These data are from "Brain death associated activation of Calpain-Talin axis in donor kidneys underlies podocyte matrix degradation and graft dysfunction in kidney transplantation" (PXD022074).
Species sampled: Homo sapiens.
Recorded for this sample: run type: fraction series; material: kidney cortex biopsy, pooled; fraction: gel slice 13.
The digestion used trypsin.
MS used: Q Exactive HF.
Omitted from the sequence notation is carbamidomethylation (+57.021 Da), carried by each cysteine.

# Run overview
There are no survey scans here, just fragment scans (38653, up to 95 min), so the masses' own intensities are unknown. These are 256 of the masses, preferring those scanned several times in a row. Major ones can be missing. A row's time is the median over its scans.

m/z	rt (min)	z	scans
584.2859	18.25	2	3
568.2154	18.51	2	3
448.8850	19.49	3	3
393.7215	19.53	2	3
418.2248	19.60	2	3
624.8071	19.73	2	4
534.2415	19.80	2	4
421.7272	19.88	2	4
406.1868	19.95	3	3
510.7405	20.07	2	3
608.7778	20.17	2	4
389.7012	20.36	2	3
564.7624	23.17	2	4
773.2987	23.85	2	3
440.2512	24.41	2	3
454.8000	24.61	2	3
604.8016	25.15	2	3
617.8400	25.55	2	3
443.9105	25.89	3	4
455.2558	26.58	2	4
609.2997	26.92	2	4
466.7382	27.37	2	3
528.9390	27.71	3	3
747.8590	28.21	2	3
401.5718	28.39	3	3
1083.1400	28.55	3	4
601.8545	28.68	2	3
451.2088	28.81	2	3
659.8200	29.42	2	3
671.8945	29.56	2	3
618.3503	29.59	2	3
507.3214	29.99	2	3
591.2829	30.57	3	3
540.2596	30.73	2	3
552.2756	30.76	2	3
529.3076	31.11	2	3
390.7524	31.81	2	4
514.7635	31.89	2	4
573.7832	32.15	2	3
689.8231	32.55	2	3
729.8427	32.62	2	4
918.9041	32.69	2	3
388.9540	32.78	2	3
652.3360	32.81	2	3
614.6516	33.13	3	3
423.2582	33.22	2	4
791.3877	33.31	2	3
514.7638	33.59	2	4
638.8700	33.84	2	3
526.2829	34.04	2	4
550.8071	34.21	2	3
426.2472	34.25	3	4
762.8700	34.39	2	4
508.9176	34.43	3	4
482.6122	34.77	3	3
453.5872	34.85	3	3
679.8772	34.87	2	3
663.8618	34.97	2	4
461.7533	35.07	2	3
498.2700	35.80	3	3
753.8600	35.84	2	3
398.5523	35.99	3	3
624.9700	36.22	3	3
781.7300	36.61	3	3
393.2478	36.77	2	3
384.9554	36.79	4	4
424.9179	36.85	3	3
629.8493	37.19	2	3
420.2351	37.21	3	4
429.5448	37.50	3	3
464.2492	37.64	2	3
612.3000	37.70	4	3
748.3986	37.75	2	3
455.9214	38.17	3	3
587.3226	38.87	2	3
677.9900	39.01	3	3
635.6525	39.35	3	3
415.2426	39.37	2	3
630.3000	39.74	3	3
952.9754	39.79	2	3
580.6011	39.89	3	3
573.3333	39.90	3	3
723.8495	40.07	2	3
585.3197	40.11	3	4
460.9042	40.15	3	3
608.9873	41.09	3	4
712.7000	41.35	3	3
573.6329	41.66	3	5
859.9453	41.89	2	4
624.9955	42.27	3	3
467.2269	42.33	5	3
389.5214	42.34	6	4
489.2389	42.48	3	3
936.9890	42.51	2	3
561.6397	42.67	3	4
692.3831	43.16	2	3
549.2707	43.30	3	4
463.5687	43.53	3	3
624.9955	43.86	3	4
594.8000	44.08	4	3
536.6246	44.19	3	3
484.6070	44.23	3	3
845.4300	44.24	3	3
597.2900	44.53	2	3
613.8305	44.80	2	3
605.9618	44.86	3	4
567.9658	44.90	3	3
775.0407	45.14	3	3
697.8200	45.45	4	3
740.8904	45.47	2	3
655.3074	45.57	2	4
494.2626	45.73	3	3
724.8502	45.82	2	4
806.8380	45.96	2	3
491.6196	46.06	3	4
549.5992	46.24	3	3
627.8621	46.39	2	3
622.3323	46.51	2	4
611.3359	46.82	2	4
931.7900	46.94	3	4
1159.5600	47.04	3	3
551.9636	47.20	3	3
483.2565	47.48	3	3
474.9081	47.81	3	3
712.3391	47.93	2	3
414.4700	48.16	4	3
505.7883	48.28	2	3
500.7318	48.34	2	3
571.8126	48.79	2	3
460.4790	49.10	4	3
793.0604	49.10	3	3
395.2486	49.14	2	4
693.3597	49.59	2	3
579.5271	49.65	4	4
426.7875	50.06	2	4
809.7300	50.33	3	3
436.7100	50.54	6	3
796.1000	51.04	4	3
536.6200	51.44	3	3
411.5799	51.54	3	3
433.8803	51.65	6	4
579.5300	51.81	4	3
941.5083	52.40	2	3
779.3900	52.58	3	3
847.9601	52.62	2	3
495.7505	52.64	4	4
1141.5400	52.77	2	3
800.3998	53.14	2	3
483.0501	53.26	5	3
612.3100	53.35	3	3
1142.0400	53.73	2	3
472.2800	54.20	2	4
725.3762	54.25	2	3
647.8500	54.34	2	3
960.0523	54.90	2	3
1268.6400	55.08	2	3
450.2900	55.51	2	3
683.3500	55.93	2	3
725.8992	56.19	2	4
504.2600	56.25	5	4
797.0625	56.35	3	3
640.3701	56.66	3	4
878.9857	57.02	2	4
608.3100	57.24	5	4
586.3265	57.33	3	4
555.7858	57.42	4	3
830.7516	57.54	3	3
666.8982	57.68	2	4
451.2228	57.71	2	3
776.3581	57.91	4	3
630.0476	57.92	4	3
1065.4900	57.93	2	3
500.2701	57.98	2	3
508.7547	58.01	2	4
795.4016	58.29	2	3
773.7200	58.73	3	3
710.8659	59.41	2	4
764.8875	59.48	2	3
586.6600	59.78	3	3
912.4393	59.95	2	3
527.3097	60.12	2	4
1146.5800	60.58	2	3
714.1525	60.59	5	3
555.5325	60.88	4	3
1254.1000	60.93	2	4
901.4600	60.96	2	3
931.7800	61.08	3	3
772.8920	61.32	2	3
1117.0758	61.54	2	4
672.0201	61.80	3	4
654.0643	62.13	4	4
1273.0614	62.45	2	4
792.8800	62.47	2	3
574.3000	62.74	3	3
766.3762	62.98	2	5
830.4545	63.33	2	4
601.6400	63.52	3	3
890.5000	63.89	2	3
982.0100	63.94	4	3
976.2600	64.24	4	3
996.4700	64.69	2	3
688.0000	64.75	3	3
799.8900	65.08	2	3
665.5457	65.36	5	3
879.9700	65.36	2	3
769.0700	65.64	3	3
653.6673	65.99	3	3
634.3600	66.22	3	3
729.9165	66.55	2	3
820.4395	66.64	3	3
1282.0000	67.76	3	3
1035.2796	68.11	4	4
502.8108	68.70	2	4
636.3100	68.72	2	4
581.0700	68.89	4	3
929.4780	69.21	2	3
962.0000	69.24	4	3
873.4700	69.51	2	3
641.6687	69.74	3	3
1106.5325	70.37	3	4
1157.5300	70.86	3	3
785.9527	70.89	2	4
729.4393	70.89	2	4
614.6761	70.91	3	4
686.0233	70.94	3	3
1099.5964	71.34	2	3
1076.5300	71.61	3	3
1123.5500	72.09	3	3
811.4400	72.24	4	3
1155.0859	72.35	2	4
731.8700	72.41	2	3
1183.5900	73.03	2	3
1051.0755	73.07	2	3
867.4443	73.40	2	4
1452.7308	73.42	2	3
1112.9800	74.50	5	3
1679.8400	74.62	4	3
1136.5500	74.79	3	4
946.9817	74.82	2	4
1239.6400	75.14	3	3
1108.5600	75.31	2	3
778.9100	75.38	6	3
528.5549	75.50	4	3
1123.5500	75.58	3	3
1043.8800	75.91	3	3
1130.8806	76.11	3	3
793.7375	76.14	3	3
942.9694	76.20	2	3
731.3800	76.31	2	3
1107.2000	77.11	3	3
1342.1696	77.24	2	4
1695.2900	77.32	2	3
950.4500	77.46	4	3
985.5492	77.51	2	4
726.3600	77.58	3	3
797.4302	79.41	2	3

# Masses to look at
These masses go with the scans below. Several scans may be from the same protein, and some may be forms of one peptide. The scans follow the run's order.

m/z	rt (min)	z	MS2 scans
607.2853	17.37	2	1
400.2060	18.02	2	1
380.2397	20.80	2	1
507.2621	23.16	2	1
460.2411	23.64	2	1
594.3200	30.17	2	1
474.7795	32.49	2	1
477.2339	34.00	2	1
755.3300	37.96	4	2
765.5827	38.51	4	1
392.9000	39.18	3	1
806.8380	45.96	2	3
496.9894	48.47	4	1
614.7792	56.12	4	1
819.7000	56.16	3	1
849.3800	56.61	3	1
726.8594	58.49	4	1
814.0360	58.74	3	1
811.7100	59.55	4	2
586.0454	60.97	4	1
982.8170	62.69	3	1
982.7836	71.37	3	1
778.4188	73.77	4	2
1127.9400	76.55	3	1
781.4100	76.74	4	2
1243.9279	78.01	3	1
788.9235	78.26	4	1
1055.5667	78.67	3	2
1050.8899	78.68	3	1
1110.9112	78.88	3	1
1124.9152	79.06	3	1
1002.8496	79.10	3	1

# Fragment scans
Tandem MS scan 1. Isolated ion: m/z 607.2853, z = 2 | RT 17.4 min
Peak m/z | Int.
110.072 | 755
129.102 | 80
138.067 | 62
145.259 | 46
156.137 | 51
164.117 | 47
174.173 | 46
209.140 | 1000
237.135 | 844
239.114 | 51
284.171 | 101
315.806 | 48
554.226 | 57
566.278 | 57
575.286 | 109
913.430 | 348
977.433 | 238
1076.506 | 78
Candidate: HVSDDM[Oxidation]KTHK
Confidence: 0.90
Source protein: Adenylyl cyclase-associated protein 1 (CAP1, Q01518)
Peak annotations: 209.140 is a2 | 237.135 is b2 | 110.072 is H immonium | 977.433 is y8 | 575.286 is prec-CH4SO²⁺ | 284.171 is y2 | 129.102 is y1-H2O | 1076.506 is y9 | 554.226 is b5 | 239.114 is int. TH

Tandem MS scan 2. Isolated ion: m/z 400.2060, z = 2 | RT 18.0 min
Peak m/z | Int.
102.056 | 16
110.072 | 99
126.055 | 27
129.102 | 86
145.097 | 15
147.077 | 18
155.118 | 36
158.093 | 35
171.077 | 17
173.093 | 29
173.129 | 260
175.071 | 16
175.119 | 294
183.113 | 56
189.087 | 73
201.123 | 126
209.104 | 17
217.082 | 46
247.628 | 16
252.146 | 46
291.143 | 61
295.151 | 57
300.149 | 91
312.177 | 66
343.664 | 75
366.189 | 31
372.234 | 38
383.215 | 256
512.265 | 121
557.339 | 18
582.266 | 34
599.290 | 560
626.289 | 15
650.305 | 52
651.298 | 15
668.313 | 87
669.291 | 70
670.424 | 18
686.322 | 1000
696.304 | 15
Candidate: ISSEAHR
Confidence: 0.99
Source protein: Xaa-Pro dipeptidase (PEPD, P12955)
Peak annotations: 686.322 is y6 | 599.290 is y5 | 175.119 is y1 | 173.129 is a2 | 383.215 is y3 | 201.123 is b2 | 110.072 is H immonium | 300.149 is y5²⁺ | 668.313 is y6-H2O | 343.664 is y6²⁺ | 189.087 is int. SE-CO | 669.291 is y6-NH3 | 312.177 is y2 | 291.143 is y5-H2O²⁺ | 295.151 is y2-NH3 | 183.113 is b2-H2O | 217.082 is int. SE | 158.093 is y1-NH3 | 582.266 is y5-NH3 | 366.189 is y3-NH3 | 147.077 is int. SS-CO | 209.104 is int. AH | 247.628 is y4-H2O²⁺ | 175.071 is int. SS | 102.056 is E immonium

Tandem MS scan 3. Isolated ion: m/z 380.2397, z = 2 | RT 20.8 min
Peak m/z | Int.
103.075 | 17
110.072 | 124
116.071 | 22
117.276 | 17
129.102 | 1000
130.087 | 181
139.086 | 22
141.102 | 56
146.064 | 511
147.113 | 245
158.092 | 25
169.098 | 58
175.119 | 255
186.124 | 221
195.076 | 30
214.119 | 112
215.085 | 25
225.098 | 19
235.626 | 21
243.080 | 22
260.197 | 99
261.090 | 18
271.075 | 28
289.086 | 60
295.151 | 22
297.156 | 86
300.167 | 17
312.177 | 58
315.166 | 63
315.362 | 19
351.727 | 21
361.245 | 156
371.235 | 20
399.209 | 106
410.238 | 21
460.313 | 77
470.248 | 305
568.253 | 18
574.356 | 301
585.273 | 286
Candidate: GKNVTLK
Confidence: 0.99
Source protein: Nucleosome assembly protein 1-like 1 (NAP1L1, P55209) (or a close relative)
Peak annotations: 129.102 is y1-H2O | 574.356 is y5 | 147.113 is y1 | 186.124 is b2 | 130.087 is y1-NH3 | 361.245 is y3 | 260.197 is y2 | 297.156 is int. NVT-H2O | 460.313 is y4 | 315.166 is int. NVT | 169.098 is b2-NH3 | 351.727 is y6²⁺ | 371.235 is prec-H2O²⁺ | 300.167 is b3

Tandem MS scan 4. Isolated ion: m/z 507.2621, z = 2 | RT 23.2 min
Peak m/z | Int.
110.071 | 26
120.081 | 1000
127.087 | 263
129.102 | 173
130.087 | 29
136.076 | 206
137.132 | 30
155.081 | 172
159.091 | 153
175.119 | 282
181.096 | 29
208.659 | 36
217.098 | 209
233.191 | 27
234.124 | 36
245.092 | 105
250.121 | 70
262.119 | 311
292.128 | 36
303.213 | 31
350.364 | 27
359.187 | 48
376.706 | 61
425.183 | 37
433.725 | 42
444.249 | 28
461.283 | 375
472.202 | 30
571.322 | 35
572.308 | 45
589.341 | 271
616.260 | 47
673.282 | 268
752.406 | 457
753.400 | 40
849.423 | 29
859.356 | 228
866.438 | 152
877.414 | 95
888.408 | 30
Candidate: FNYQGTKR
Confidence: 0.99
Source protein: BOS complex subunit NCLN (NCLN, Q969V3)
Peak annotations: 120.081 is F immonium | 752.406 is y6 | 461.283 is y4 | 262.119 is b2 | 175.119 is y1 | 589.341 is y5 | 136.076 is Y immonium | 866.438 is y7 | 245.092 is b2-NH3 | 376.706 is y6²⁺ | 572.308 is y5-NH3 | 433.725 is y7²⁺ | 425.183 is b3 | 234.124 is a2 | 292.128 is int. YQ | 571.322 is y5-H2O | 303.213 is y2 | 849.423 is y7-NH3

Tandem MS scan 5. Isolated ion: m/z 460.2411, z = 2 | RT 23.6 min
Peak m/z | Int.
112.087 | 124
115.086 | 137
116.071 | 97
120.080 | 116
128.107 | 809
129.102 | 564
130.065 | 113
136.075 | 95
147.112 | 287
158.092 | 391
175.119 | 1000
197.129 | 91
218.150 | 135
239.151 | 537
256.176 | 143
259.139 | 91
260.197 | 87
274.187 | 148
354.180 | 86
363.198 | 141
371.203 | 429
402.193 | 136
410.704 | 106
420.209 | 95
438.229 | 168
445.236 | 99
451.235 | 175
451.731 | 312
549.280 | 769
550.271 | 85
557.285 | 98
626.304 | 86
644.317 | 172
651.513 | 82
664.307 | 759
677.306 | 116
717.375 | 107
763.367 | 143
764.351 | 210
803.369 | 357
Candidate: VRDWSTR
Confidence: 0.99
Source protein: Scaffold protein ILK (ILK, Q13418)
Peak annotations: 175.119 is y1 | 549.280 is y4 | 664.307 is y5 | 239.151 is b2-NH3 | 371.203 is b3 | 158.092 is y1-NH3 | 451.731 is prec-NH3²⁺ | 451.235 is prec-H2O²⁺ | 644.317 is b5 | 256.176 is b2 | 363.198 is y3 | 402.193 is y6-NH3²⁺ | 112.087 is R-NH3 immonium | 410.704 is y6²⁺ | 557.285 is b4 | 259.139 is y2-NH3 | 626.304 is b5-H2O | 354.180 is b3-NH3

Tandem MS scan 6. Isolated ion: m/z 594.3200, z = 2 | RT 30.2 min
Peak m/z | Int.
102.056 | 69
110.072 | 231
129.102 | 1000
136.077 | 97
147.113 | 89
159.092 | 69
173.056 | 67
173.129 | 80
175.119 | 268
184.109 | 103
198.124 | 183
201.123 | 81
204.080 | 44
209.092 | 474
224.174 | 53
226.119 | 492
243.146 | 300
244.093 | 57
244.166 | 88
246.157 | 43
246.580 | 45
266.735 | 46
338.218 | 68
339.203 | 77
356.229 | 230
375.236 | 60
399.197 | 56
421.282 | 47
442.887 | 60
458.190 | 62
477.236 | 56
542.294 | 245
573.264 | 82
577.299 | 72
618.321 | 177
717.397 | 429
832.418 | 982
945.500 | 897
Candidate: NKIDVNEISR
Confidence: 0.99
Source protein: AarF domain-containing protein kinase 1 (ADCK1, Q86TW2)
Peak annotations: 832.418 is y7 | 945.500 is y8 | 226.119 is b2-NH3 | 717.397 is y6 | 243.146 is b2 | 175.119 is y1 | 356.229 is b3 | 618.321 is y5 | 201.123 is int. IS | 173.129 is int. IS-CO | 339.203 is b3-NH3 | 102.056 is E immonium | 338.218 is b3-H2O | 458.190 is int. DVNE | 375.236 is y3 | 244.093 is int. NE

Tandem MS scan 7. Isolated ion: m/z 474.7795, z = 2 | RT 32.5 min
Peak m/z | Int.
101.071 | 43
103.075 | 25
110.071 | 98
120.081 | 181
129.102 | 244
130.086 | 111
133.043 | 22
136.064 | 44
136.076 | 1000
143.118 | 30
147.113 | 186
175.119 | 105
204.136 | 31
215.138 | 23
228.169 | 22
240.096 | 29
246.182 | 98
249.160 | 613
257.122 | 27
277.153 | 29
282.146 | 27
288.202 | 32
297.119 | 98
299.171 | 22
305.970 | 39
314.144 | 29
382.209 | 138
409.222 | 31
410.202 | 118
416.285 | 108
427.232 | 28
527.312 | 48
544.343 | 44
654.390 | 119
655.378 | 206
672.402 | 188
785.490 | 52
Candidate: YIQQGLVK
Confidence: 0.99
Source protein: Rab-3A-interacting protein (RAB3IP, Q96QF0)
Peak annotations: 136.076 is Y immonium | 249.160 is a2 | 129.102 is y1-H2O | 655.378 is y6-NH3 | 672.402 is y6 | 147.113 is y1 | 130.086 is y1-NH3 | 416.285 is y4 | 246.182 is y2 | 785.490 is y7 | 527.312 is y5-NH3 | 544.343 is y5 | 101.071 is Q immonium | 277.153 is b2 | 314.144 is int. QQG | 427.232 is int. IQQG | 257.122 is int. QQ | 228.169 is y2-H2O | 299.171 is int. QGL

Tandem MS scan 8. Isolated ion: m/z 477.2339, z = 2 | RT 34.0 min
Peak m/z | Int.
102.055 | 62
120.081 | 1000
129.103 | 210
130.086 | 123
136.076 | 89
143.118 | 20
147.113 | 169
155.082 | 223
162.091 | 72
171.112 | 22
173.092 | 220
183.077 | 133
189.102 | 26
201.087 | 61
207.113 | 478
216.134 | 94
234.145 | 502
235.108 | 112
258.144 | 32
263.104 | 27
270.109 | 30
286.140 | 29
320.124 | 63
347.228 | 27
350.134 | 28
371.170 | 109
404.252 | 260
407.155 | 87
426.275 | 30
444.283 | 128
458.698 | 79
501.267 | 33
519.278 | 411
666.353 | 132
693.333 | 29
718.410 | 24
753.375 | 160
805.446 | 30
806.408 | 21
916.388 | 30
Candidate: EASFDGISK
Confidence: 0.99
Source protein: Xaa-Pro dipeptidase (PEPD, P12955)
Peak annotations: 120.081 is F immonium | 234.145 is y2 | 207.113 is int. SF-CO | 519.278 is y5 | 404.252 is y4 | 173.092 is a2 | 129.103 is y1-H2O | 147.113 is y1 | 753.375 is y7 | 183.077 is b2-H2O | 666.353 is y6 | 130.086 is y1-NH3 | 235.108 is int. SF | 216.134 is y2-H2O | 407.155 is int. SFDG | 320.124 is int. FDG | 102.055 is a1 | 201.087 is b2 | 501.267 is y5-H2O | 258.144 is int. GIS | 270.109 is b3-H2O | 286.140 is int. DGI | 350.134 is int. SFD | 263.104 is int. FD | 347.228 is y3 | 171.112 is int. GI | 806.408 is y8-H2O | 143.118 is int. GI-CO

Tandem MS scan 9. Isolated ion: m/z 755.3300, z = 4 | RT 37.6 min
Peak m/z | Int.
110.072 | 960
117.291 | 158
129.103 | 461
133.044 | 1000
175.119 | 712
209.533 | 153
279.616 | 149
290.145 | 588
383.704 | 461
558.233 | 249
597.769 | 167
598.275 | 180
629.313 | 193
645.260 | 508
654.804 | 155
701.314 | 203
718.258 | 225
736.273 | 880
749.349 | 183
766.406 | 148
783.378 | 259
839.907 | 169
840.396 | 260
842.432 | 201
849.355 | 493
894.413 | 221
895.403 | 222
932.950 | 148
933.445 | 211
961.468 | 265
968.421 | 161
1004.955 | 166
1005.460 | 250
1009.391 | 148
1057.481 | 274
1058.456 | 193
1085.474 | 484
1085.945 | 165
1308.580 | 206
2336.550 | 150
Candidate: HSSYTCICGSGENSAVLHYGHAGAPN[Deamidated]DR
Confidence: 0.85
Source protein: Xaa-Pro dipeptidase (PEPD, P12955)
Peak annotations: 133.044 is C(cam) immonium | 110.072 is H immonium | 736.273 is b6 | 175.119 is y1 | 290.145 is y2 | 849.355 is b7 | 1085.474 is y21²⁺ | 840.396 is y16²⁺ | 783.378 is y15²⁺ | 1005.460 is y20²⁺ | 558.233 is b5-H2O | 718.258 is b6-H2O | 895.403 is y9 | 933.445 is y18²⁺ | 701.314 is y7 | 1058.456 is y10 | 598.275 is y11²⁺ | 968.421 is y19-NH3²⁺ | 654.804 is y12²⁺ | 279.616 is b5-H2O²⁺ | 1009.391 is b8

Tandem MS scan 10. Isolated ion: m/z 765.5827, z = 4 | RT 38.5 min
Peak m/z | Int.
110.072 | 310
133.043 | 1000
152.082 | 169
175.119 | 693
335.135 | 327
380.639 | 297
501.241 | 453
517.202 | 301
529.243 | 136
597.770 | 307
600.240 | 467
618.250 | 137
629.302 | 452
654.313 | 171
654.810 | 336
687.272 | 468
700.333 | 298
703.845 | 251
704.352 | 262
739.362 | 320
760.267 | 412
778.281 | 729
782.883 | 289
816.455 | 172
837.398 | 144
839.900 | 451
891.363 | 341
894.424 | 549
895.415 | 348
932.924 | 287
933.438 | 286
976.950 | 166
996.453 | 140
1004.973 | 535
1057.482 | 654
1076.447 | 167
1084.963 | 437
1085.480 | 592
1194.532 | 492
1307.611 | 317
Candidate: [Acetyl]-HSSYTCICGSGENSAVLHYGHAGAPNDR
Confidence: 0.85
Source protein: Xaa-Pro dipeptidase (PEPD, P12955)
Peak annotations: 133.043 is C(cam) immonium | 778.281 is b6 | 175.119 is y1 | 1057.482 is y10 | 894.424 is y9 | 1004.973 is y20²⁺ | 1194.532 is y11 | 600.240 is b5-H2O | 501.241 is y4 | 629.302 is y6 | 839.900 is y16²⁺ | 1084.963 is y21²⁺ | 760.267 is b6-H2O | 895.415 is y17-H2O²⁺ | 891.363 is b7 | 739.362 is y14²⁺ | 1307.611 is y12 | 110.072 is H immonium | 597.770 is y11²⁺ | 517.202 is b4 | 700.333 is y7 | 380.639 is b6-H2O²⁺ | 782.883 is y15²⁺ | 932.924 is y18²⁺ | 704.352 is y13²⁺ 13C | 703.845 is y13²⁺ | 654.313 is y12²⁺ | 152.082 is a1 | 1076.447 is y21-NH3²⁺ | 837.398 is y8 | 996.453 is y20-NH3²⁺ | 618.250 is b5 | 529.243 is y10²⁺

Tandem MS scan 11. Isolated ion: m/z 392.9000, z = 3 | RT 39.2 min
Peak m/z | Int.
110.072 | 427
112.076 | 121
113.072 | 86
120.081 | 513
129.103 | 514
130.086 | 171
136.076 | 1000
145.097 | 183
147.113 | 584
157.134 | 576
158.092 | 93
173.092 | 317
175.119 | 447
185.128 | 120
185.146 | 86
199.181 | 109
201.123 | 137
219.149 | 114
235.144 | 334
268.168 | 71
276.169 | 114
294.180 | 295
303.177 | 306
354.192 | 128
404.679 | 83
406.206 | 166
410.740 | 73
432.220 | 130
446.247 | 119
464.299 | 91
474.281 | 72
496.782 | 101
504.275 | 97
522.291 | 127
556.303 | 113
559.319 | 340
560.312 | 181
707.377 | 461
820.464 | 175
Candidate: ALTALFKEQR
Confidence: 0.90
Source protein: Ataxin-10 (ATXN10, Q9UBB4)
Peak annotations: 157.134 is a2 | 120.081 is F immonium | 707.377 is y5 | 175.119 is y1 | 303.177 is y2 | 560.312 is y4 | 820.464 is y6 | 432.220 is y3 | 354.192 is y5²⁺ | 185.128 is b2 | 496.782 is y8²⁺ | 158.092 is y1-NH3 | 410.740 is y6²⁺ | 268.168 is b3-H2O

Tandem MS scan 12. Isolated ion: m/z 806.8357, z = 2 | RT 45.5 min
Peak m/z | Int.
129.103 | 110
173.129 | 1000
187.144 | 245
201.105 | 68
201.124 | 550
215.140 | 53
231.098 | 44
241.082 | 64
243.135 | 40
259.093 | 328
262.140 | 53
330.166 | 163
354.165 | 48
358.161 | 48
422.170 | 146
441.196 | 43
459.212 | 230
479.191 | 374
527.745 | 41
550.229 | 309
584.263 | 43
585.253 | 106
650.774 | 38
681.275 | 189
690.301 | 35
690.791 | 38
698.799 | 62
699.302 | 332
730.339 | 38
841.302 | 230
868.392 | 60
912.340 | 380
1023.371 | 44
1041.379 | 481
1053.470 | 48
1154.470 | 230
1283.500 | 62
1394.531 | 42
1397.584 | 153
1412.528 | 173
Candidate: TVEEIEACMAGCDK
Confidence: 0.99
Source protein: Xaa-Pro dipeptidase (PEPD, P12955)
Peak annotations: 173.129 is a2 | 201.124 is b2 | 1041.379 is y9 | 912.340 is y8 | 479.191 is y4 | 259.093 is int. EE | 550.229 is y5 | 459.212 is b4 | 1154.470 is y10 | 841.302 is y7 | 681.275 is y6 | 330.166 is b3 | 422.170 is y3 | 129.103 is y1-H2O | 241.082 is int. EE-H2O | 1283.500 is y11 | 262.140 is y2 | 215.140 is int. EI-CO | 358.161 is int. VEE | 1023.371 is y9-H2O | 231.098 is int. EE-CO | 441.196 is b4-H2O | 1394.531 is y12-H2O | 243.135 is int. EI

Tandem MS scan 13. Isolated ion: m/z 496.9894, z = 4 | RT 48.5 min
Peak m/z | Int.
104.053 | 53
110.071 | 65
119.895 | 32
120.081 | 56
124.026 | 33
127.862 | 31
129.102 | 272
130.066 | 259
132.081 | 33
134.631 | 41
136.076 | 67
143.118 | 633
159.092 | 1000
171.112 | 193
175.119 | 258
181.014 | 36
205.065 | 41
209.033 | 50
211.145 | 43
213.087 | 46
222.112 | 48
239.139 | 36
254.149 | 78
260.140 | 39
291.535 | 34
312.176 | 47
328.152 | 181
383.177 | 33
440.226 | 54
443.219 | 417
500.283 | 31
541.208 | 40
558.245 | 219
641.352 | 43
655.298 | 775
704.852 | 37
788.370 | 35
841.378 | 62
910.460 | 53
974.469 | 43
Candidate: AVMGAM[Oxidation]KPGVWWPDMHR
Confidence: 0.55
Not ruled out: AVM[Oxidation]GAMKPGVWWPDMHR (prob. 0.40)
The doubt is over which residue is modified.
Source protein: Xaa-Pro dipeptidase (PEPD, P12955)
Peak annotations, assuming the first: 159.092 is W immonium | 655.298 is y5 | 143.118 is a2 | 443.219 is y3 | 175.119 is y1 | 558.245 is y4 | 171.112 is b2 | 328.152 is y5²⁺ | 254.149 is int. PGV | 110.071 is H immonium | 841.378 is y6 | 440.226 is int. PGVW | 104.053 is M immonium | 222.112 is y3²⁺ | 312.176 is y2 | 213.087 is int. PD | 704.852 is y11²⁺

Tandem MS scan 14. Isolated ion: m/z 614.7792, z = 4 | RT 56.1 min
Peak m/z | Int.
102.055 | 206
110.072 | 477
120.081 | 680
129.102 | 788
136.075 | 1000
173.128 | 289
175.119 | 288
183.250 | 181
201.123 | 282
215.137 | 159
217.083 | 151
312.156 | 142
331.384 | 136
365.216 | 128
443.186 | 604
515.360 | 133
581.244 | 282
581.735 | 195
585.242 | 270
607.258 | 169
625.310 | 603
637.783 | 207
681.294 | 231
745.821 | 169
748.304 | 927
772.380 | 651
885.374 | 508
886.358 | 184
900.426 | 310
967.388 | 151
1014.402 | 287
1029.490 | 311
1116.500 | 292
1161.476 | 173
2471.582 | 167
Candidate: VGM[Oxidation]KEYELESLFEHYCYSR
Confidence: 0.99
Source protein: Xaa-Pro dipeptidase (PEPD, P12955)
Peak annotations: 136.075 is Y immonium | 748.304 is y5 | 129.102 is a2 | 120.081 is F immonium | 443.186 is y6²⁺ | 885.374 is y6 | 110.072 is H immonium | 173.128 is int. SL-CO | 175.119 is y1 | 1014.402 is y7 | 201.123 is int. SL | 581.244 is y8²⁺ | 585.242 is y4 | 681.294 is y10²⁺ | 637.783 is y9²⁺ | 102.055 is E immonium | 1161.476 is y8 | 745.821 is y11²⁺ | 217.083 is int. ES

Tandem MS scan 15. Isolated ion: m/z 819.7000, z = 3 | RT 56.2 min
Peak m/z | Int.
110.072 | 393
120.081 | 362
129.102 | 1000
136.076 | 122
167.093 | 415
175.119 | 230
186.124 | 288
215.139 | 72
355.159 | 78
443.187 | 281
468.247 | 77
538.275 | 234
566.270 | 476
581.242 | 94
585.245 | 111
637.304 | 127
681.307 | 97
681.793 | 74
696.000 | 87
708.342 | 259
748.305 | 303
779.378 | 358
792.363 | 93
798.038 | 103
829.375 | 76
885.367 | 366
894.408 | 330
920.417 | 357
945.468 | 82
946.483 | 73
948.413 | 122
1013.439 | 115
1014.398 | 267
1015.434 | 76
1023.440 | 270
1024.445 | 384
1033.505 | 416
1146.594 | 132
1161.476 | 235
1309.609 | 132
Candidate: VGM[Oxidation]KEYELESLFEHYCYSR isolated at M+1
Confidence: 0.90
Source protein: Xaa-Pro dipeptidase (PEPD, P12955)
Peak annotations: 129.102 is a2 | 110.072 is H immonium | 885.367 is y6 | 120.081 is F immonium | 748.305 is y5 | 443.187 is y6²⁺ | 1161.476 is y8 | 175.119 is y1 | 136.076 is Y immonium | 948.413 is y14²⁺ | 585.245 is y4 | 798.038 is prec-CH4SO³⁺ | 681.307 is y10²⁺ | 581.242 is y8²⁺

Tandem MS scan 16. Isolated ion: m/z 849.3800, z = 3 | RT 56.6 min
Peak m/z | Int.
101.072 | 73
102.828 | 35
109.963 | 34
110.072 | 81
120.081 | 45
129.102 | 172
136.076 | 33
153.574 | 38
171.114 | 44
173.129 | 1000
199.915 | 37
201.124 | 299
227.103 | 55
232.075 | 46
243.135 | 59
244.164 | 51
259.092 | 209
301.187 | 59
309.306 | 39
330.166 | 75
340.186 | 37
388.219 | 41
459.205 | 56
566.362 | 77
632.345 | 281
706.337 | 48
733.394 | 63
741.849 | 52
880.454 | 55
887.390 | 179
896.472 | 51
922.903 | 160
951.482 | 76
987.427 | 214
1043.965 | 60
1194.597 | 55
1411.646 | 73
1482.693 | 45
Candidate: TVEEIEACMAGCDKAFTPFSGPK isolated at M+1
Confidence: 0.99
Source protein: Xaa-Pro dipeptidase (PEPD, P12955)
Peak annotations: 173.129 is a2 | 201.124 is b2 | 632.345 is y6 | 987.427 is y18²⁺ | 259.092 is int. EE | 887.390 is y16²⁺ | 129.102 is y1-H2O | 922.903 is y17²⁺ | 951.482 is y9 | 330.166 is b3 | 1411.646 is y13 | 733.394 is y7 | 1043.965 is y19²⁺ | 243.135 is int. EI | 301.187 is y3 | 459.205 is b4 | 880.454 is y8 | 1194.597 is y11 | 741.849 is y14²⁺ | 244.164 is y2 | 706.337 is y13²⁺ | 232.075 is int. AC | 1482.693 is y14 | 120.081 is F immonium | 388.219 is y4

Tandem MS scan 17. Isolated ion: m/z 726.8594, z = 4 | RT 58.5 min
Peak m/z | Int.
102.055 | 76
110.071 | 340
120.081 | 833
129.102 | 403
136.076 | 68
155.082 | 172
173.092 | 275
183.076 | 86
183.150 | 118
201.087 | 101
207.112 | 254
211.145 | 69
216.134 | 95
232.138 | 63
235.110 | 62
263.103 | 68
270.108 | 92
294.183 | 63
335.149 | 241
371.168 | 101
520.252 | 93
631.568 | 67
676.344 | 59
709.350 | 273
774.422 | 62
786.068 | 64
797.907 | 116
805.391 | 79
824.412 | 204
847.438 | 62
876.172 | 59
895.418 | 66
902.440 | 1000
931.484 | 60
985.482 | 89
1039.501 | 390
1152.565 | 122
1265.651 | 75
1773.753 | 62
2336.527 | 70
Candidate: EASFDGISKFEVNNTILHPEIVECR
Confidence: 0.90
Source protein: Xaa-Pro dipeptidase (PEPD, P12955)
Peak annotations: 902.440 is y7 | 120.081 is F immonium | 1039.501 is y8 | 110.071 is H immonium | 173.092 is a2 | 207.112 is int. SF-CO | 335.149 is y2 | 1152.565 is y9 | 797.907 is y13²⁺ | 201.087 is b2 | 216.134 is int. SK | 520.252 is y8²⁺ | 270.108 is b3-H2O | 985.482 is y16²⁺ | 183.076 is b2-H2O | 805.391 is y6 | 102.055 is a1 | 1265.651 is y10 | 263.103 is int. FD | 847.438 is y14²⁺ | 235.110 is int. SF | 676.344 is y5

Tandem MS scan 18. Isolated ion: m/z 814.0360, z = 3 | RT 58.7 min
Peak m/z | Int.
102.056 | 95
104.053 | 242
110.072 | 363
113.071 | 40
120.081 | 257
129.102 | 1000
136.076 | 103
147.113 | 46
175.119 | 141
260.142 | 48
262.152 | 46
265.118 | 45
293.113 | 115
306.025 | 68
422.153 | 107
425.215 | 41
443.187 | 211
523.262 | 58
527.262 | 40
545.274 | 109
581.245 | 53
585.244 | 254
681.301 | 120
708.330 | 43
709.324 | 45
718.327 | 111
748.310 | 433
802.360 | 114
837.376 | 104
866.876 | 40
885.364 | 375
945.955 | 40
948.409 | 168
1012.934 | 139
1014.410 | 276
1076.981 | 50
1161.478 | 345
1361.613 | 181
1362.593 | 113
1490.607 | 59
Compared with scan 14, this peptide measures about 16.00 Da lighter. Shared peaks include scan 14's y4, y5, y6, y6²⁺, y7, y8, y8²⁺ and y10²⁺.
Candidate: VGMKEYELESLFEHYCYSR
Confidence: 0.99
Source protein: Xaa-Pro dipeptidase (PEPD, P12955)
Peak annotations: 129.102 is a2 | 748.310 is y5 | 885.364 is y6 | 110.072 is H immonium | 1161.478 is y8 | 1014.410 is y7 | 120.081 is F immonium | 585.244 is y4 | 104.053 is M immonium | 443.187 is y6²⁺ | 1361.613 is y10 | 948.409 is y14²⁺ | 175.119 is y1 | 1012.934 is y15²⁺ | 681.301 is y10²⁺ | 293.113 is int. EY | 802.360 is y12²⁺ | 718.327 is y16³⁺ | 545.274 is b5 | 422.153 is int. EYE | 837.376 is b7 | 136.076 is Y immonium | 102.056 is E immonium | 581.245 is y8²⁺ | 1076.981 is y16²⁺ | 260.142 is a3 | 262.152 is y2 | 265.118 is int. EY-CO | 708.330 is b6 | 425.215 is y3 | 527.262 is b5-H2O | 866.876 is y13²⁺

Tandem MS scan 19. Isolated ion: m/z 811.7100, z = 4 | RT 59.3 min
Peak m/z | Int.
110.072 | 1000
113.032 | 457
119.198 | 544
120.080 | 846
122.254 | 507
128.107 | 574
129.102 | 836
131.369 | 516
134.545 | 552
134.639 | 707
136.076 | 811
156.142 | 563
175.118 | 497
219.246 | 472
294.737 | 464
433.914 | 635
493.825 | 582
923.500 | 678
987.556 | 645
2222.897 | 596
Candidate: unknown

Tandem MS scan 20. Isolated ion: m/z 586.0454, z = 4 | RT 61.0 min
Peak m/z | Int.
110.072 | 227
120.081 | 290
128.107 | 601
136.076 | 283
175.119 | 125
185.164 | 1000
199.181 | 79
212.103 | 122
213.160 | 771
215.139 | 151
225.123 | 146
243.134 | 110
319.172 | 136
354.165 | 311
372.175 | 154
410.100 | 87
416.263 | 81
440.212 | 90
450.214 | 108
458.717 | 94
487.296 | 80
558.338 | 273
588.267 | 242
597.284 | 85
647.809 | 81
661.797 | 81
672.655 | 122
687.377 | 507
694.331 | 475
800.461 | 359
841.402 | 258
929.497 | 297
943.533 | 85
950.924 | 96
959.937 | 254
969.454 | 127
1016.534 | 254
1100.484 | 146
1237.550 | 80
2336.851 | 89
Candidate: LVLPGGIDTHTHMQFPFMGSR
Confidence: 0.99
Source protein: Dihydropyrimidinase (DPYS, Q14117)
Peak annotations: 185.164 is a2 | 213.160 is b2 | 694.331 is y6 | 120.081 is F immonium | 841.402 is y7 | 959.937 is y17²⁺ | 110.072 is H immonium | 1100.484 is y9 | 319.172 is y3 | 969.454 is y8 | 175.119 is y1 | 672.655 is y18³⁺ | 212.103 is int. PGG | 450.214 is y4 | 950.924 is y17-H2O²⁺ | 440.212 is int. PGGID | 597.284 is y5 | 1237.550 is y10

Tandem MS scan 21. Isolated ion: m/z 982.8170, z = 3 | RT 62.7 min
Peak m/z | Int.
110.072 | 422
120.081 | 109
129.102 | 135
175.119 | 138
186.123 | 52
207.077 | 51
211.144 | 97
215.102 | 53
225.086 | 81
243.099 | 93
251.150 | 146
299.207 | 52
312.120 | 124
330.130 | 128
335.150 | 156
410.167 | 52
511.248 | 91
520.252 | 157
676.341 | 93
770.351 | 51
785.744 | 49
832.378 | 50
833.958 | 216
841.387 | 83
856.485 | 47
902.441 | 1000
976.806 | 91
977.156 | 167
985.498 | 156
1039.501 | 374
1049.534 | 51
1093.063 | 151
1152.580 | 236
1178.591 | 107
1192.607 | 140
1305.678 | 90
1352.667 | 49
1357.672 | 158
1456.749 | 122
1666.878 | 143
Against scan 17, the neutral mass is about 42.02 Da heavier. Recurring here: scan 17's y2, y5, y7, y8, y8²⁺, y9 and y16²⁺.
Candidate: [Acetyl]-EASFDGISKFEVNNTILHPEIVECR
Confidence: 0.80
Source protein: Xaa-Pro dipeptidase (PEPD, P12955), if the peptide is right
Peak annotations: 902.441 is y7 | 110.072 is H immonium | 1039.501 is y8 | 1152.580 is y9 | 977.156 is prec-NH3³⁺ | 520.252 is y8²⁺ | 335.150 is y2 | 985.498 is y16²⁺ | 1093.063 is y18²⁺ | 251.150 is int. LH | 1192.607 is b21²⁺ | 175.119 is y1 | 330.130 is b3 | 312.120 is b3-H2O | 120.081 is F immonium | 243.099 is b2 | 676.341 is y5 | 511.248 is y8-H2O²⁺ | 976.806 is prec-H2O³⁺ | 841.387 is b15²⁺ | 225.086 is b2-H2O | 215.102 is a2 | 1049.534 is y17²⁺ | 832.378 is b15-H2O²⁺ | 1352.667 is y23²⁺

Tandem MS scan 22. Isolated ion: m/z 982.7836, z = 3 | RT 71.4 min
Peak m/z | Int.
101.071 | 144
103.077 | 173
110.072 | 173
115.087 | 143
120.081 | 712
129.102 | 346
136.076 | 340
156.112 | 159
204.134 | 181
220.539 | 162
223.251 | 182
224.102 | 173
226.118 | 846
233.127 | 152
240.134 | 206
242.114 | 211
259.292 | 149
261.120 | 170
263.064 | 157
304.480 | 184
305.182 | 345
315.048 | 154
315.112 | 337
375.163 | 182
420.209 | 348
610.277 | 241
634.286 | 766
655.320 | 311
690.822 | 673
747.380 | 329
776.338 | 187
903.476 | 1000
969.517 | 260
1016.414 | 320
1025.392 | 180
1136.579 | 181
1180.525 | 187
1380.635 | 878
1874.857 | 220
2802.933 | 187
Candidate: QESFFHWAFGVTEPGCYGVIDVDTGK
Confidence: 0.90
Source protein: Xaa-Pro dipeptidase (PEPD, P12955)
Peak annotations: 903.476 is y9 | 1380.635 is y13 | 120.081 is F immonium | 690.822 is y13²⁺ | 420.209 is y4 | 129.102 is y1-H2O | 305.182 is y3 | 136.076 is Y immonium | 315.112 is int. PGC | 747.380 is y7 | 1016.414 is b8-NH3 | 610.277 is b10-H2O²⁺ | 776.338 is b6 | 1180.525 is b9 | 204.134 is y2 | 110.072 is H immonium | 101.071 is a1

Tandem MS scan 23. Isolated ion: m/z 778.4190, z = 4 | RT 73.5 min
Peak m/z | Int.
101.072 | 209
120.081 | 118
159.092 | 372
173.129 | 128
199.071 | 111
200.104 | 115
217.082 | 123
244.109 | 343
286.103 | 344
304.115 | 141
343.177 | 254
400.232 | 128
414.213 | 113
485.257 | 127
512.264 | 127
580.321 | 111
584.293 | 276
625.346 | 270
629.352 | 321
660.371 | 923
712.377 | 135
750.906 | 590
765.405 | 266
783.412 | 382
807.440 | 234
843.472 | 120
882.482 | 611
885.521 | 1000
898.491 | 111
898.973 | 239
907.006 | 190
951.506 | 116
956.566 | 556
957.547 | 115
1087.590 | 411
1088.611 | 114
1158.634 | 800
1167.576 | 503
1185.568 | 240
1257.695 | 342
Candidate: LFNHLSAVSESIQALGWVAMAPKPGPYVK
Confidence: 0.99
Source protein: Adenylyl cyclase-associated protein 1 (CAP1, Q01518)
Peak annotations: 885.521 is y8 | 660.371 is y6 | 1158.634 is y11 | 882.482 is b8 | 750.906 is y14²⁺ | 956.566 is y9 | 1167.576 is b11-H2O | 1087.590 is y10 | 783.412 is b7 | 159.092 is W immonium | 286.103 is int. SES-H2O | 244.109 is int. GW | 1257.695 is y12 | 629.352 is y12²⁺ | 584.293 is b11-H2O²⁺ | 625.346 is b5 | 765.405 is b7-H2O | 343.177 is int. GWV | 1185.568 is b11 | 807.440 is y15²⁺ | 101.072 is Q immonium | 907.006 is y17²⁺ | 304.115 is int. SES | 712.377 is b6 | 512.264 is b4 | 485.257 is b9²⁺ | 217.082 is int. SE | 120.081 is F immonium | 951.506 is b9-H2O | 200.104 is int. QA | 414.213 is int. GWVA | 898.491 is y17-NH3²⁺ | 199.071 is int. SE-H2O

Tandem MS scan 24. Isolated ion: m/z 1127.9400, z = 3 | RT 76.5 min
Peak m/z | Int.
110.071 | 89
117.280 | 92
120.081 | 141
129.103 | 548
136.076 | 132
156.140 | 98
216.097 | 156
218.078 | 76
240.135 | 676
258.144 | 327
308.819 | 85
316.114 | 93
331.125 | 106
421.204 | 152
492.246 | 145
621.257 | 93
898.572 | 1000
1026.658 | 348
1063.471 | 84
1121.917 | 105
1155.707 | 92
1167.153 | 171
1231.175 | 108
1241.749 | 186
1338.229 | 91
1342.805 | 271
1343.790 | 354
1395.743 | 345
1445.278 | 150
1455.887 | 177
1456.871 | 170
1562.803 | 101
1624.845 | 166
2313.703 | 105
Candidate: EKYAVDDVQYVDEIASVLTSQ[Deamidated]KPSVLLTLR isolated at M+1
Confidence: 0.70
Not ruled out: EKYAVDDVQ[Deamidated]YVDEIASVLTSQKPSVLLTLR isolated at M+1 (prob. 0.15)
Source protein: Xaa-Pro dipeptidase (PEPD, P12955)
Peak annotations, assuming the first: 898.572 is y8 | 240.135 is b2-H2O | 1343.790 is y12 | 1026.658 is y9 | 1395.743 is y25²⁺ | 258.144 is b2 | 1167.153 is y21²⁺ | 1456.871 is y13 | 421.204 is b3 | 1445.278 is y26²⁺ | 492.246 is b4 | 136.076 is Y immonium | 1231.175 is y22²⁺ | 1121.917 is prec-NH3³⁺ | 1155.707 is y10 | 1338.229 is y24²⁺

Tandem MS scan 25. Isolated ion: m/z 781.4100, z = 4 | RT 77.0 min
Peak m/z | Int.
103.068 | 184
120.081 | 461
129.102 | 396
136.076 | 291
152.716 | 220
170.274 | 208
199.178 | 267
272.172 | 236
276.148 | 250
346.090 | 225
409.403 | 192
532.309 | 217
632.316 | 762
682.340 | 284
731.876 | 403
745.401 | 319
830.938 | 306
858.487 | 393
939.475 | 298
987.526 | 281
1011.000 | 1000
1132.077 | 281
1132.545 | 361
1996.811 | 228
Candidate: FRGFGGVRIEEDVVVTDSGIELLTCVPR isolated at M+2
Confidence: 0.90
Source protein: Xaa-Pro dipeptidase (PEPD, P12955)
Peak annotations: 1011.000 is b19²⁺ | 632.316 is y5 | 120.081 is F immonium | 731.876 is b13²⁺ | 858.487 is y7 | 745.401 is y6 | 830.938 is b15²⁺ | 682.340 is b12²⁺ | 987.526 is y8 | 1132.077 is b21²⁺ | 272.172 is y2

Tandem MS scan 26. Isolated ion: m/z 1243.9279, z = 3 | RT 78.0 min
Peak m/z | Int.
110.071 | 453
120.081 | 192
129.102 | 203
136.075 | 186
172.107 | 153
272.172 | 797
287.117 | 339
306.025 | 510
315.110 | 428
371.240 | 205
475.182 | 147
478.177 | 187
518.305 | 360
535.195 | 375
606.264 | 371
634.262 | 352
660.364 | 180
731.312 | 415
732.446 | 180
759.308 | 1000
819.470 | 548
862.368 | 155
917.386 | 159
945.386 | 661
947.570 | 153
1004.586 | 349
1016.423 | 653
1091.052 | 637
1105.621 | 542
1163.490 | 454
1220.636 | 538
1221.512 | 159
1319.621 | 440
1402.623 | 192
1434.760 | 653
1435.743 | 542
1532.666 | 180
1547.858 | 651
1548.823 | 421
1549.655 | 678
Candidate: [Gln->pyro-Glu]-QESFFHWAFGVTEPGCYGVIDVDTGKSTLFVPR
Confidence: 0.99
Source protein: Xaa-Pro dipeptidase (PEPD, P12955)
Peak annotations: 759.308 is b6 | 272.172 is y2 | 1549.655 is b13 | 945.386 is b7 | 1016.423 is b8 | 1434.760 is y13 | 1547.858 is y14 | 1091.052 is y20²⁺ | 819.470 is y7 | 1105.621 is y10 | 1163.490 is b9 | 110.071 is H immonium | 315.110 is int. PGC | 731.312 is a6 | 535.195 is int. PGCYG | 518.305 is y4 | 634.262 is int. PGCYGV | 1004.586 is y9 | 371.240 is y3 | 1402.623 is b12-H2O | 120.081 is F immonium | 478.177 is int. PGCY | 136.075 is Y immonium | 732.446 is y6 | 660.364 is y12²⁺ | 917.386 is a7 | 947.570 is y8 | 475.182 is b4

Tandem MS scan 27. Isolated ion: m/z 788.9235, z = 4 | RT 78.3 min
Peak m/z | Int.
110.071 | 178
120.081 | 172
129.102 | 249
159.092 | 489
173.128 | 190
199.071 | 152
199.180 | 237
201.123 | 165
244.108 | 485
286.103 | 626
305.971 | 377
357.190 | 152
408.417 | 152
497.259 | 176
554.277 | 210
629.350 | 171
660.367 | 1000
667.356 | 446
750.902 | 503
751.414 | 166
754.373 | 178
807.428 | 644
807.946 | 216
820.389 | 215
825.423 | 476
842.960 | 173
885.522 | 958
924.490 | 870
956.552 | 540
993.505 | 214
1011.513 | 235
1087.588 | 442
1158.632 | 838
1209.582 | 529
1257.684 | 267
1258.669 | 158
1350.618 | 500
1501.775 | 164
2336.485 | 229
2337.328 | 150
Candidate: no confident match

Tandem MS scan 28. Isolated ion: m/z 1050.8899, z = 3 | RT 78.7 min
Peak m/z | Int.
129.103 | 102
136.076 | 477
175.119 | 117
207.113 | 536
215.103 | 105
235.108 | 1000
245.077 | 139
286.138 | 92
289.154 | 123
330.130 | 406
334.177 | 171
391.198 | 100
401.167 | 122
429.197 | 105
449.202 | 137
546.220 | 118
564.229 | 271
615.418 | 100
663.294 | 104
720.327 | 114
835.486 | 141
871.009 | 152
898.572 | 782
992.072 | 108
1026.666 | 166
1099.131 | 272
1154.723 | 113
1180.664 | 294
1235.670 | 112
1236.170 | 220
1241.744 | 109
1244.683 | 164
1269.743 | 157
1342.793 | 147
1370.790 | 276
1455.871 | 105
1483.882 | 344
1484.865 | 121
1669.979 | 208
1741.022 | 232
Candidate: YAVDDVQYVDEIASVLTS[Formyl]QKPSVLLTLR
Confidence: 0.75
Not ruled out: YAVDDVQYVDEIASVLT[Formyl]SQKPSVLLTLR (prob. 0.10)
The doubt is over which residue is modified.
Source protein: Xaa-Pro dipeptidase (PEPD, P12955)
Peak annotations, assuming the first: 235.108 is b2 | 898.572 is y8 | 207.113 is a2 | 136.076 is Y immonium | 330.130 is int. VDD | 1483.882 is y13 | 1180.664 is y21²⁺ | 1370.790 is y12 | 1099.131 is y20²⁺ | 564.229 is b5 | 1741.022 is y16 | 1236.170 is y22-NH3²⁺ | 1669.979 is y15 | 334.177 is b3 | 1026.666 is y9 | 1244.683 is y22²⁺ | 1269.743 is y11 | 871.009 is y16²⁺ | 835.486 is y15²⁺ | 245.077 is int. DE | 449.202 is b4 | 401.167 is int. AVDD | 546.220 is b5-H2O | 175.119 is y1 | 1154.723 is y10 | 1235.670 is y22-H2O²⁺ | 992.072 is y18²⁺ | 429.197 is int. VDDV | 215.103 is int. VD | 663.294 is b6 | 615.418 is y5 | 391.198 is int. VQY | 286.138 is int. AVD

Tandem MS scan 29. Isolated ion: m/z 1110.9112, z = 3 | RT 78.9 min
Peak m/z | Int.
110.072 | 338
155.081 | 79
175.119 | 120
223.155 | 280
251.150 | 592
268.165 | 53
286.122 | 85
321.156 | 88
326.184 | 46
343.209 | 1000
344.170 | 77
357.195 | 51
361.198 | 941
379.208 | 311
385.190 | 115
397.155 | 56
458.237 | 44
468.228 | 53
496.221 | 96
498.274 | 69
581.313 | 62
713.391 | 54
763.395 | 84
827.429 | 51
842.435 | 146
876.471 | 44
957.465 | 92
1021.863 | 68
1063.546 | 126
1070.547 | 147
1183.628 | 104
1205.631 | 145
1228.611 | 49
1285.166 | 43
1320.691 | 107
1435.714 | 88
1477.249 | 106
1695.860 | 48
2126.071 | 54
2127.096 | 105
Candidate: HLQPGMVLTVEPGIYFIDHLLDEALADPAR
Confidence: 0.99
Source protein: Xaa-Pro dipeptidase (PEPD, P12955)
Peak annotations: 343.209 is y3 | 361.198 is b3-H2O | 251.150 is b2 | 110.072 is H immonium | 379.208 is b3 | 223.155 is a2 | 1070.547 is y10 | 842.435 is y8 | 1205.631 is b11 | 1063.546 is y19²⁺ | 175.119 is y1 | 385.190 is int. PGMV | 1320.691 is y12 | 1183.628 is y11 | 957.465 is y9 | 1435.714 is y13 | 286.122 is int. PGM | 763.395 is b7 | 155.081 is int. PG | 498.274 is int. PGMVL | 713.391 is y7 | 2126.071 is y19 | 268.165 is int. PGI | 357.195 is y7²⁺ | 1695.860 is y15 | 326.184 is y3-NH3 | 458.237 is y4 | 876.471 is b8

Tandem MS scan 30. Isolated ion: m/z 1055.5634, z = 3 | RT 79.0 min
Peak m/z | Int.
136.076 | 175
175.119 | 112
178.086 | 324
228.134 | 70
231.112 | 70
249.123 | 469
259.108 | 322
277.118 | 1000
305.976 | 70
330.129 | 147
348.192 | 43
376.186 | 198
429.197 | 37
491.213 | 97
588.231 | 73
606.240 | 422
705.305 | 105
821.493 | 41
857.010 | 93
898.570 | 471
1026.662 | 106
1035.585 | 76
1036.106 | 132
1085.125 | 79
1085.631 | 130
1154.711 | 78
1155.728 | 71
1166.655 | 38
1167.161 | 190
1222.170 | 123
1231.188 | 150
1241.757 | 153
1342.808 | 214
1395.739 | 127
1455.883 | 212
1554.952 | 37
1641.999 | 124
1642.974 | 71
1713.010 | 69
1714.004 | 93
Candidate: [Acetyl]-YAVDDVQYVDEIASVLTSQKPSVLLTLR
Confidence: 0.90
Source protein: Xaa-Pro dipeptidase (PEPD, P12955)
Peak annotations: 277.118 is b2 | 898.570 is y8 | 249.123 is a2 | 606.240 is b5 | 178.086 is a1 | 259.108 is b2-H2O | 1342.808 is y12 | 1455.883 is y13 | 376.186 is b3 | 136.076 is Y immonium | 1241.757 is y11 | 330.129 is int. VDD | 1085.631 is y20²⁺ 13C | 1641.999 is y15 | 1222.170 is y22-NH3²⁺ | 175.119 is y1 | 1026.662 is y9 | 705.305 is b6 | 491.213 is b4 | 1714.004 is y16 13C | 857.010 is y16²⁺ | 1085.125 is y20²⁺ | 1154.711 is y10 | 1035.585 is y19²⁺ | 588.231 is b5-H2O | 228.134 is int. VQ | 1713.010 is y16 | 348.192 is a3 | 821.493 is y15²⁺ | 1166.655 is y21²⁺ | 429.197 is int. VDDV | 1554.952 is y14

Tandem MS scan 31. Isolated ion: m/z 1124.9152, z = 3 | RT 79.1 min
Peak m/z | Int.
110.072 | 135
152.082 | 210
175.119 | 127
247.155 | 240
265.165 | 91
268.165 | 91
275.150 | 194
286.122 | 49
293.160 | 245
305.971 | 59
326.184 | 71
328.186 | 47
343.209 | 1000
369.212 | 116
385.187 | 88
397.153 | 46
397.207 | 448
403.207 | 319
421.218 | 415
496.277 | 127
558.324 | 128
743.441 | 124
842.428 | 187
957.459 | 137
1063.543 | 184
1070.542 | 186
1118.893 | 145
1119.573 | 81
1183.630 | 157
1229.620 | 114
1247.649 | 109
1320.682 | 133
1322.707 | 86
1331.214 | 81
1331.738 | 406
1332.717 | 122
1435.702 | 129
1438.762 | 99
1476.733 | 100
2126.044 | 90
Candidate: [Acetyl]-HLQPGMVLTVEPGIYFIDHLLDEALADPAR
Confidence: 0.35
Source protein: Xaa-Pro dipeptidase (PEPD, P12955), if the peptide is right
Peak annotations: 343.209 is y3 | 397.207 is int. EPGI | 421.218 is b3 | 403.207 is b7²⁺ | 293.160 is b2 | 152.082 is a1 | 275.150 is b2-H2O | 842.428 is y8 | 1070.542 is y10 | 1063.543 is y19²⁺ | 1183.630 is y11 | 1118.893 is prec-H2O³⁺ | 957.459 is y9 | 110.072 is H immonium | 1320.682 is y12 | 1435.702 is y13 | 175.119 is y1 | 1229.620 is b11-H2O | 1247.649 is b11 | 1476.733 is y27²⁺ | 268.165 is int. PGI | 265.165 is a2 | 385.187 is int. PGMV | 1119.573 is y20-NH3²⁺ | 326.184 is y3-NH3 | 286.122 is int. PGM

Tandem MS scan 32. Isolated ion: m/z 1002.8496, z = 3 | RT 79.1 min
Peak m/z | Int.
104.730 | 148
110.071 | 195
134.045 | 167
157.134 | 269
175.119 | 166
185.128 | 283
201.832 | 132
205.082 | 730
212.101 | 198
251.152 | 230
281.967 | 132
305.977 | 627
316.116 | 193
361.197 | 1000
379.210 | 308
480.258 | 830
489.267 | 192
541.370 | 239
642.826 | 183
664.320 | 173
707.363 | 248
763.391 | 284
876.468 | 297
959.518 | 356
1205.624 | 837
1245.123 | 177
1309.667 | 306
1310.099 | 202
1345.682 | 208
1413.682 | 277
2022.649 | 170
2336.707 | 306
Against scan 29, this peptide measures about 324.18 Da lighter. Shared peaks include that scan's b2, b3, b7, b8 and b11.
Candidate: HLQPGMVLTVEPGIYFIDHLLDEALAD
Confidence: 0.90
Source protein: Xaa-Pro dipeptidase (PEPD, P12955)
Peak annotations: 361.197 is b3-H2O | 1205.624 is b11 | 480.258 is b9-H2O²⁺ | 205.082 is y2 | 959.518 is b9-H2O | 379.210 is b3 | 1309.667 is b23²⁺ | 876.468 is b8 | 763.391 is b7 | 185.128 is int. AL | 157.134 is int. AL-CO | 251.152 is b2 | 110.071 is H immonium | 316.116 is int. DEA | 489.267 is b9²⁺ | 664.320 is b6 | 134.045 is y1

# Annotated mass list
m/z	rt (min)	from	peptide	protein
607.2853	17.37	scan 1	HVSDDM[Oxidation]KTHK	CAP1
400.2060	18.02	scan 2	ISSEAHR	PEPD
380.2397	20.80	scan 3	GKNVTLK	NAP1L1 (or a close relative)
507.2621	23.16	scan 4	FNYQGTKR	NCLN
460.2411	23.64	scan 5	VRDWSTR	ILK
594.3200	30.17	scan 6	NKIDVNEISR	ADCK1
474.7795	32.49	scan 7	YIQQGLVK	RAB3IP
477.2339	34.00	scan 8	EASFDGISK	PEPD
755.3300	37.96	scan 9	HSSYTCICGSGENSAVLHYGHAGAPN[Deamidated]DR	PEPD
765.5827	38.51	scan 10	[Acetyl]-HSSYTCICGSGENSAVLHYGHAGAPNDR	PEPD
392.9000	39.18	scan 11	ALTALFKEQR	ATXN10
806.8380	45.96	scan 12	TVEEIEACMAGCDK	PEPD
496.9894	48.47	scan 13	AVMGAM[Oxidation]KPGVWWPDMHR (site uncertain)	PEPD
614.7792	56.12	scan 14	VGM[Oxidation]KEYELESLFEHYCYSR	PEPD
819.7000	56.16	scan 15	VGM[Oxidation]KEYELESLFEHYCYSR isolated at M+1	PEPD
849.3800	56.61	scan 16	TVEEIEACMAGCDKAFTPFSGPK isolated at M+1	PEPD
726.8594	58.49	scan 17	EASFDGISKFEVNNTILHPEIVECR	PEPD
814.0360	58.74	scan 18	VGMKEYELESLFEHYCYSR	PEPD
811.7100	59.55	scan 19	not assigned	-
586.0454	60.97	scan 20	LVLPGGIDTHTHMQFPFMGSR	DPYS
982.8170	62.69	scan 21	[Acetyl]-EASFDGISKFEVNNTILHPEIVECR (uncertain)	PEPD, if the peptide is right
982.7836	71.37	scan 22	QESFFHWAFGVTEPGCYGVIDVDTGK	PEPD
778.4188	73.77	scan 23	LFNHLSAVSESIQALGWVAMAPKPGPYVK	CAP1
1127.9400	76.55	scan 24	EKYAVDDVQYVDEIASVLTSQ[Deamidated]KPSVLLTLR isolated at M+1 (uncertain)	PEPD
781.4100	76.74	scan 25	FRGFGGVRIEEDVVVTDSGIELLTCVPR isolated at M+2	PEPD
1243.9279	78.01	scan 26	[Gln->pyro-Glu]-QESFFHWAFGVTEPGCYGVIDVDTGKSTLFVPR	PEPD
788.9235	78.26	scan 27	not assigned	-
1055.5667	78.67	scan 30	[Acetyl]-YAVDDVQYVDEIASVLTSQKPSVLLTLR	PEPD
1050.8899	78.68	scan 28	YAVDDVQYVDEIASVLTS[Formyl]QKPSVLLTLR (site uncertain)	PEPD
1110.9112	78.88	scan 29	HLQPGMVLTVEPGIYFIDHLLDEALADPAR	PEPD
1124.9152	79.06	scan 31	[Acetyl]-HLQPGMVLTVEPGIYFIDHLLDEALADPAR (only a guess)	PEPD, if the peptide is right
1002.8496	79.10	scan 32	HLQPGMVLTVEPGIYFIDHLLDEALAD	PEPD

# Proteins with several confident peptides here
- Scans 1 and 23: 2 peptides of Adenylyl cyclase-associated protein 1 (CAP1, Q01518). These scans cover residues 127-155 and 273-282 of its 475 residues.
- Scans 2, 8, 9, 10, 12, 13, 14, 15, 16, 17, 18, 22, 24, 25, 26, 28, 29, 30 and 32: 15 peptides of Xaa-Pro dipeptidase (PEPD, P12955). These scans cover residues 67-99, 119-148, 160-184, 201-207, 215-233, 238-265, 315-331, 402-431 and 443-493 of its 493 residues. Scans 21 and 31 may belong here too.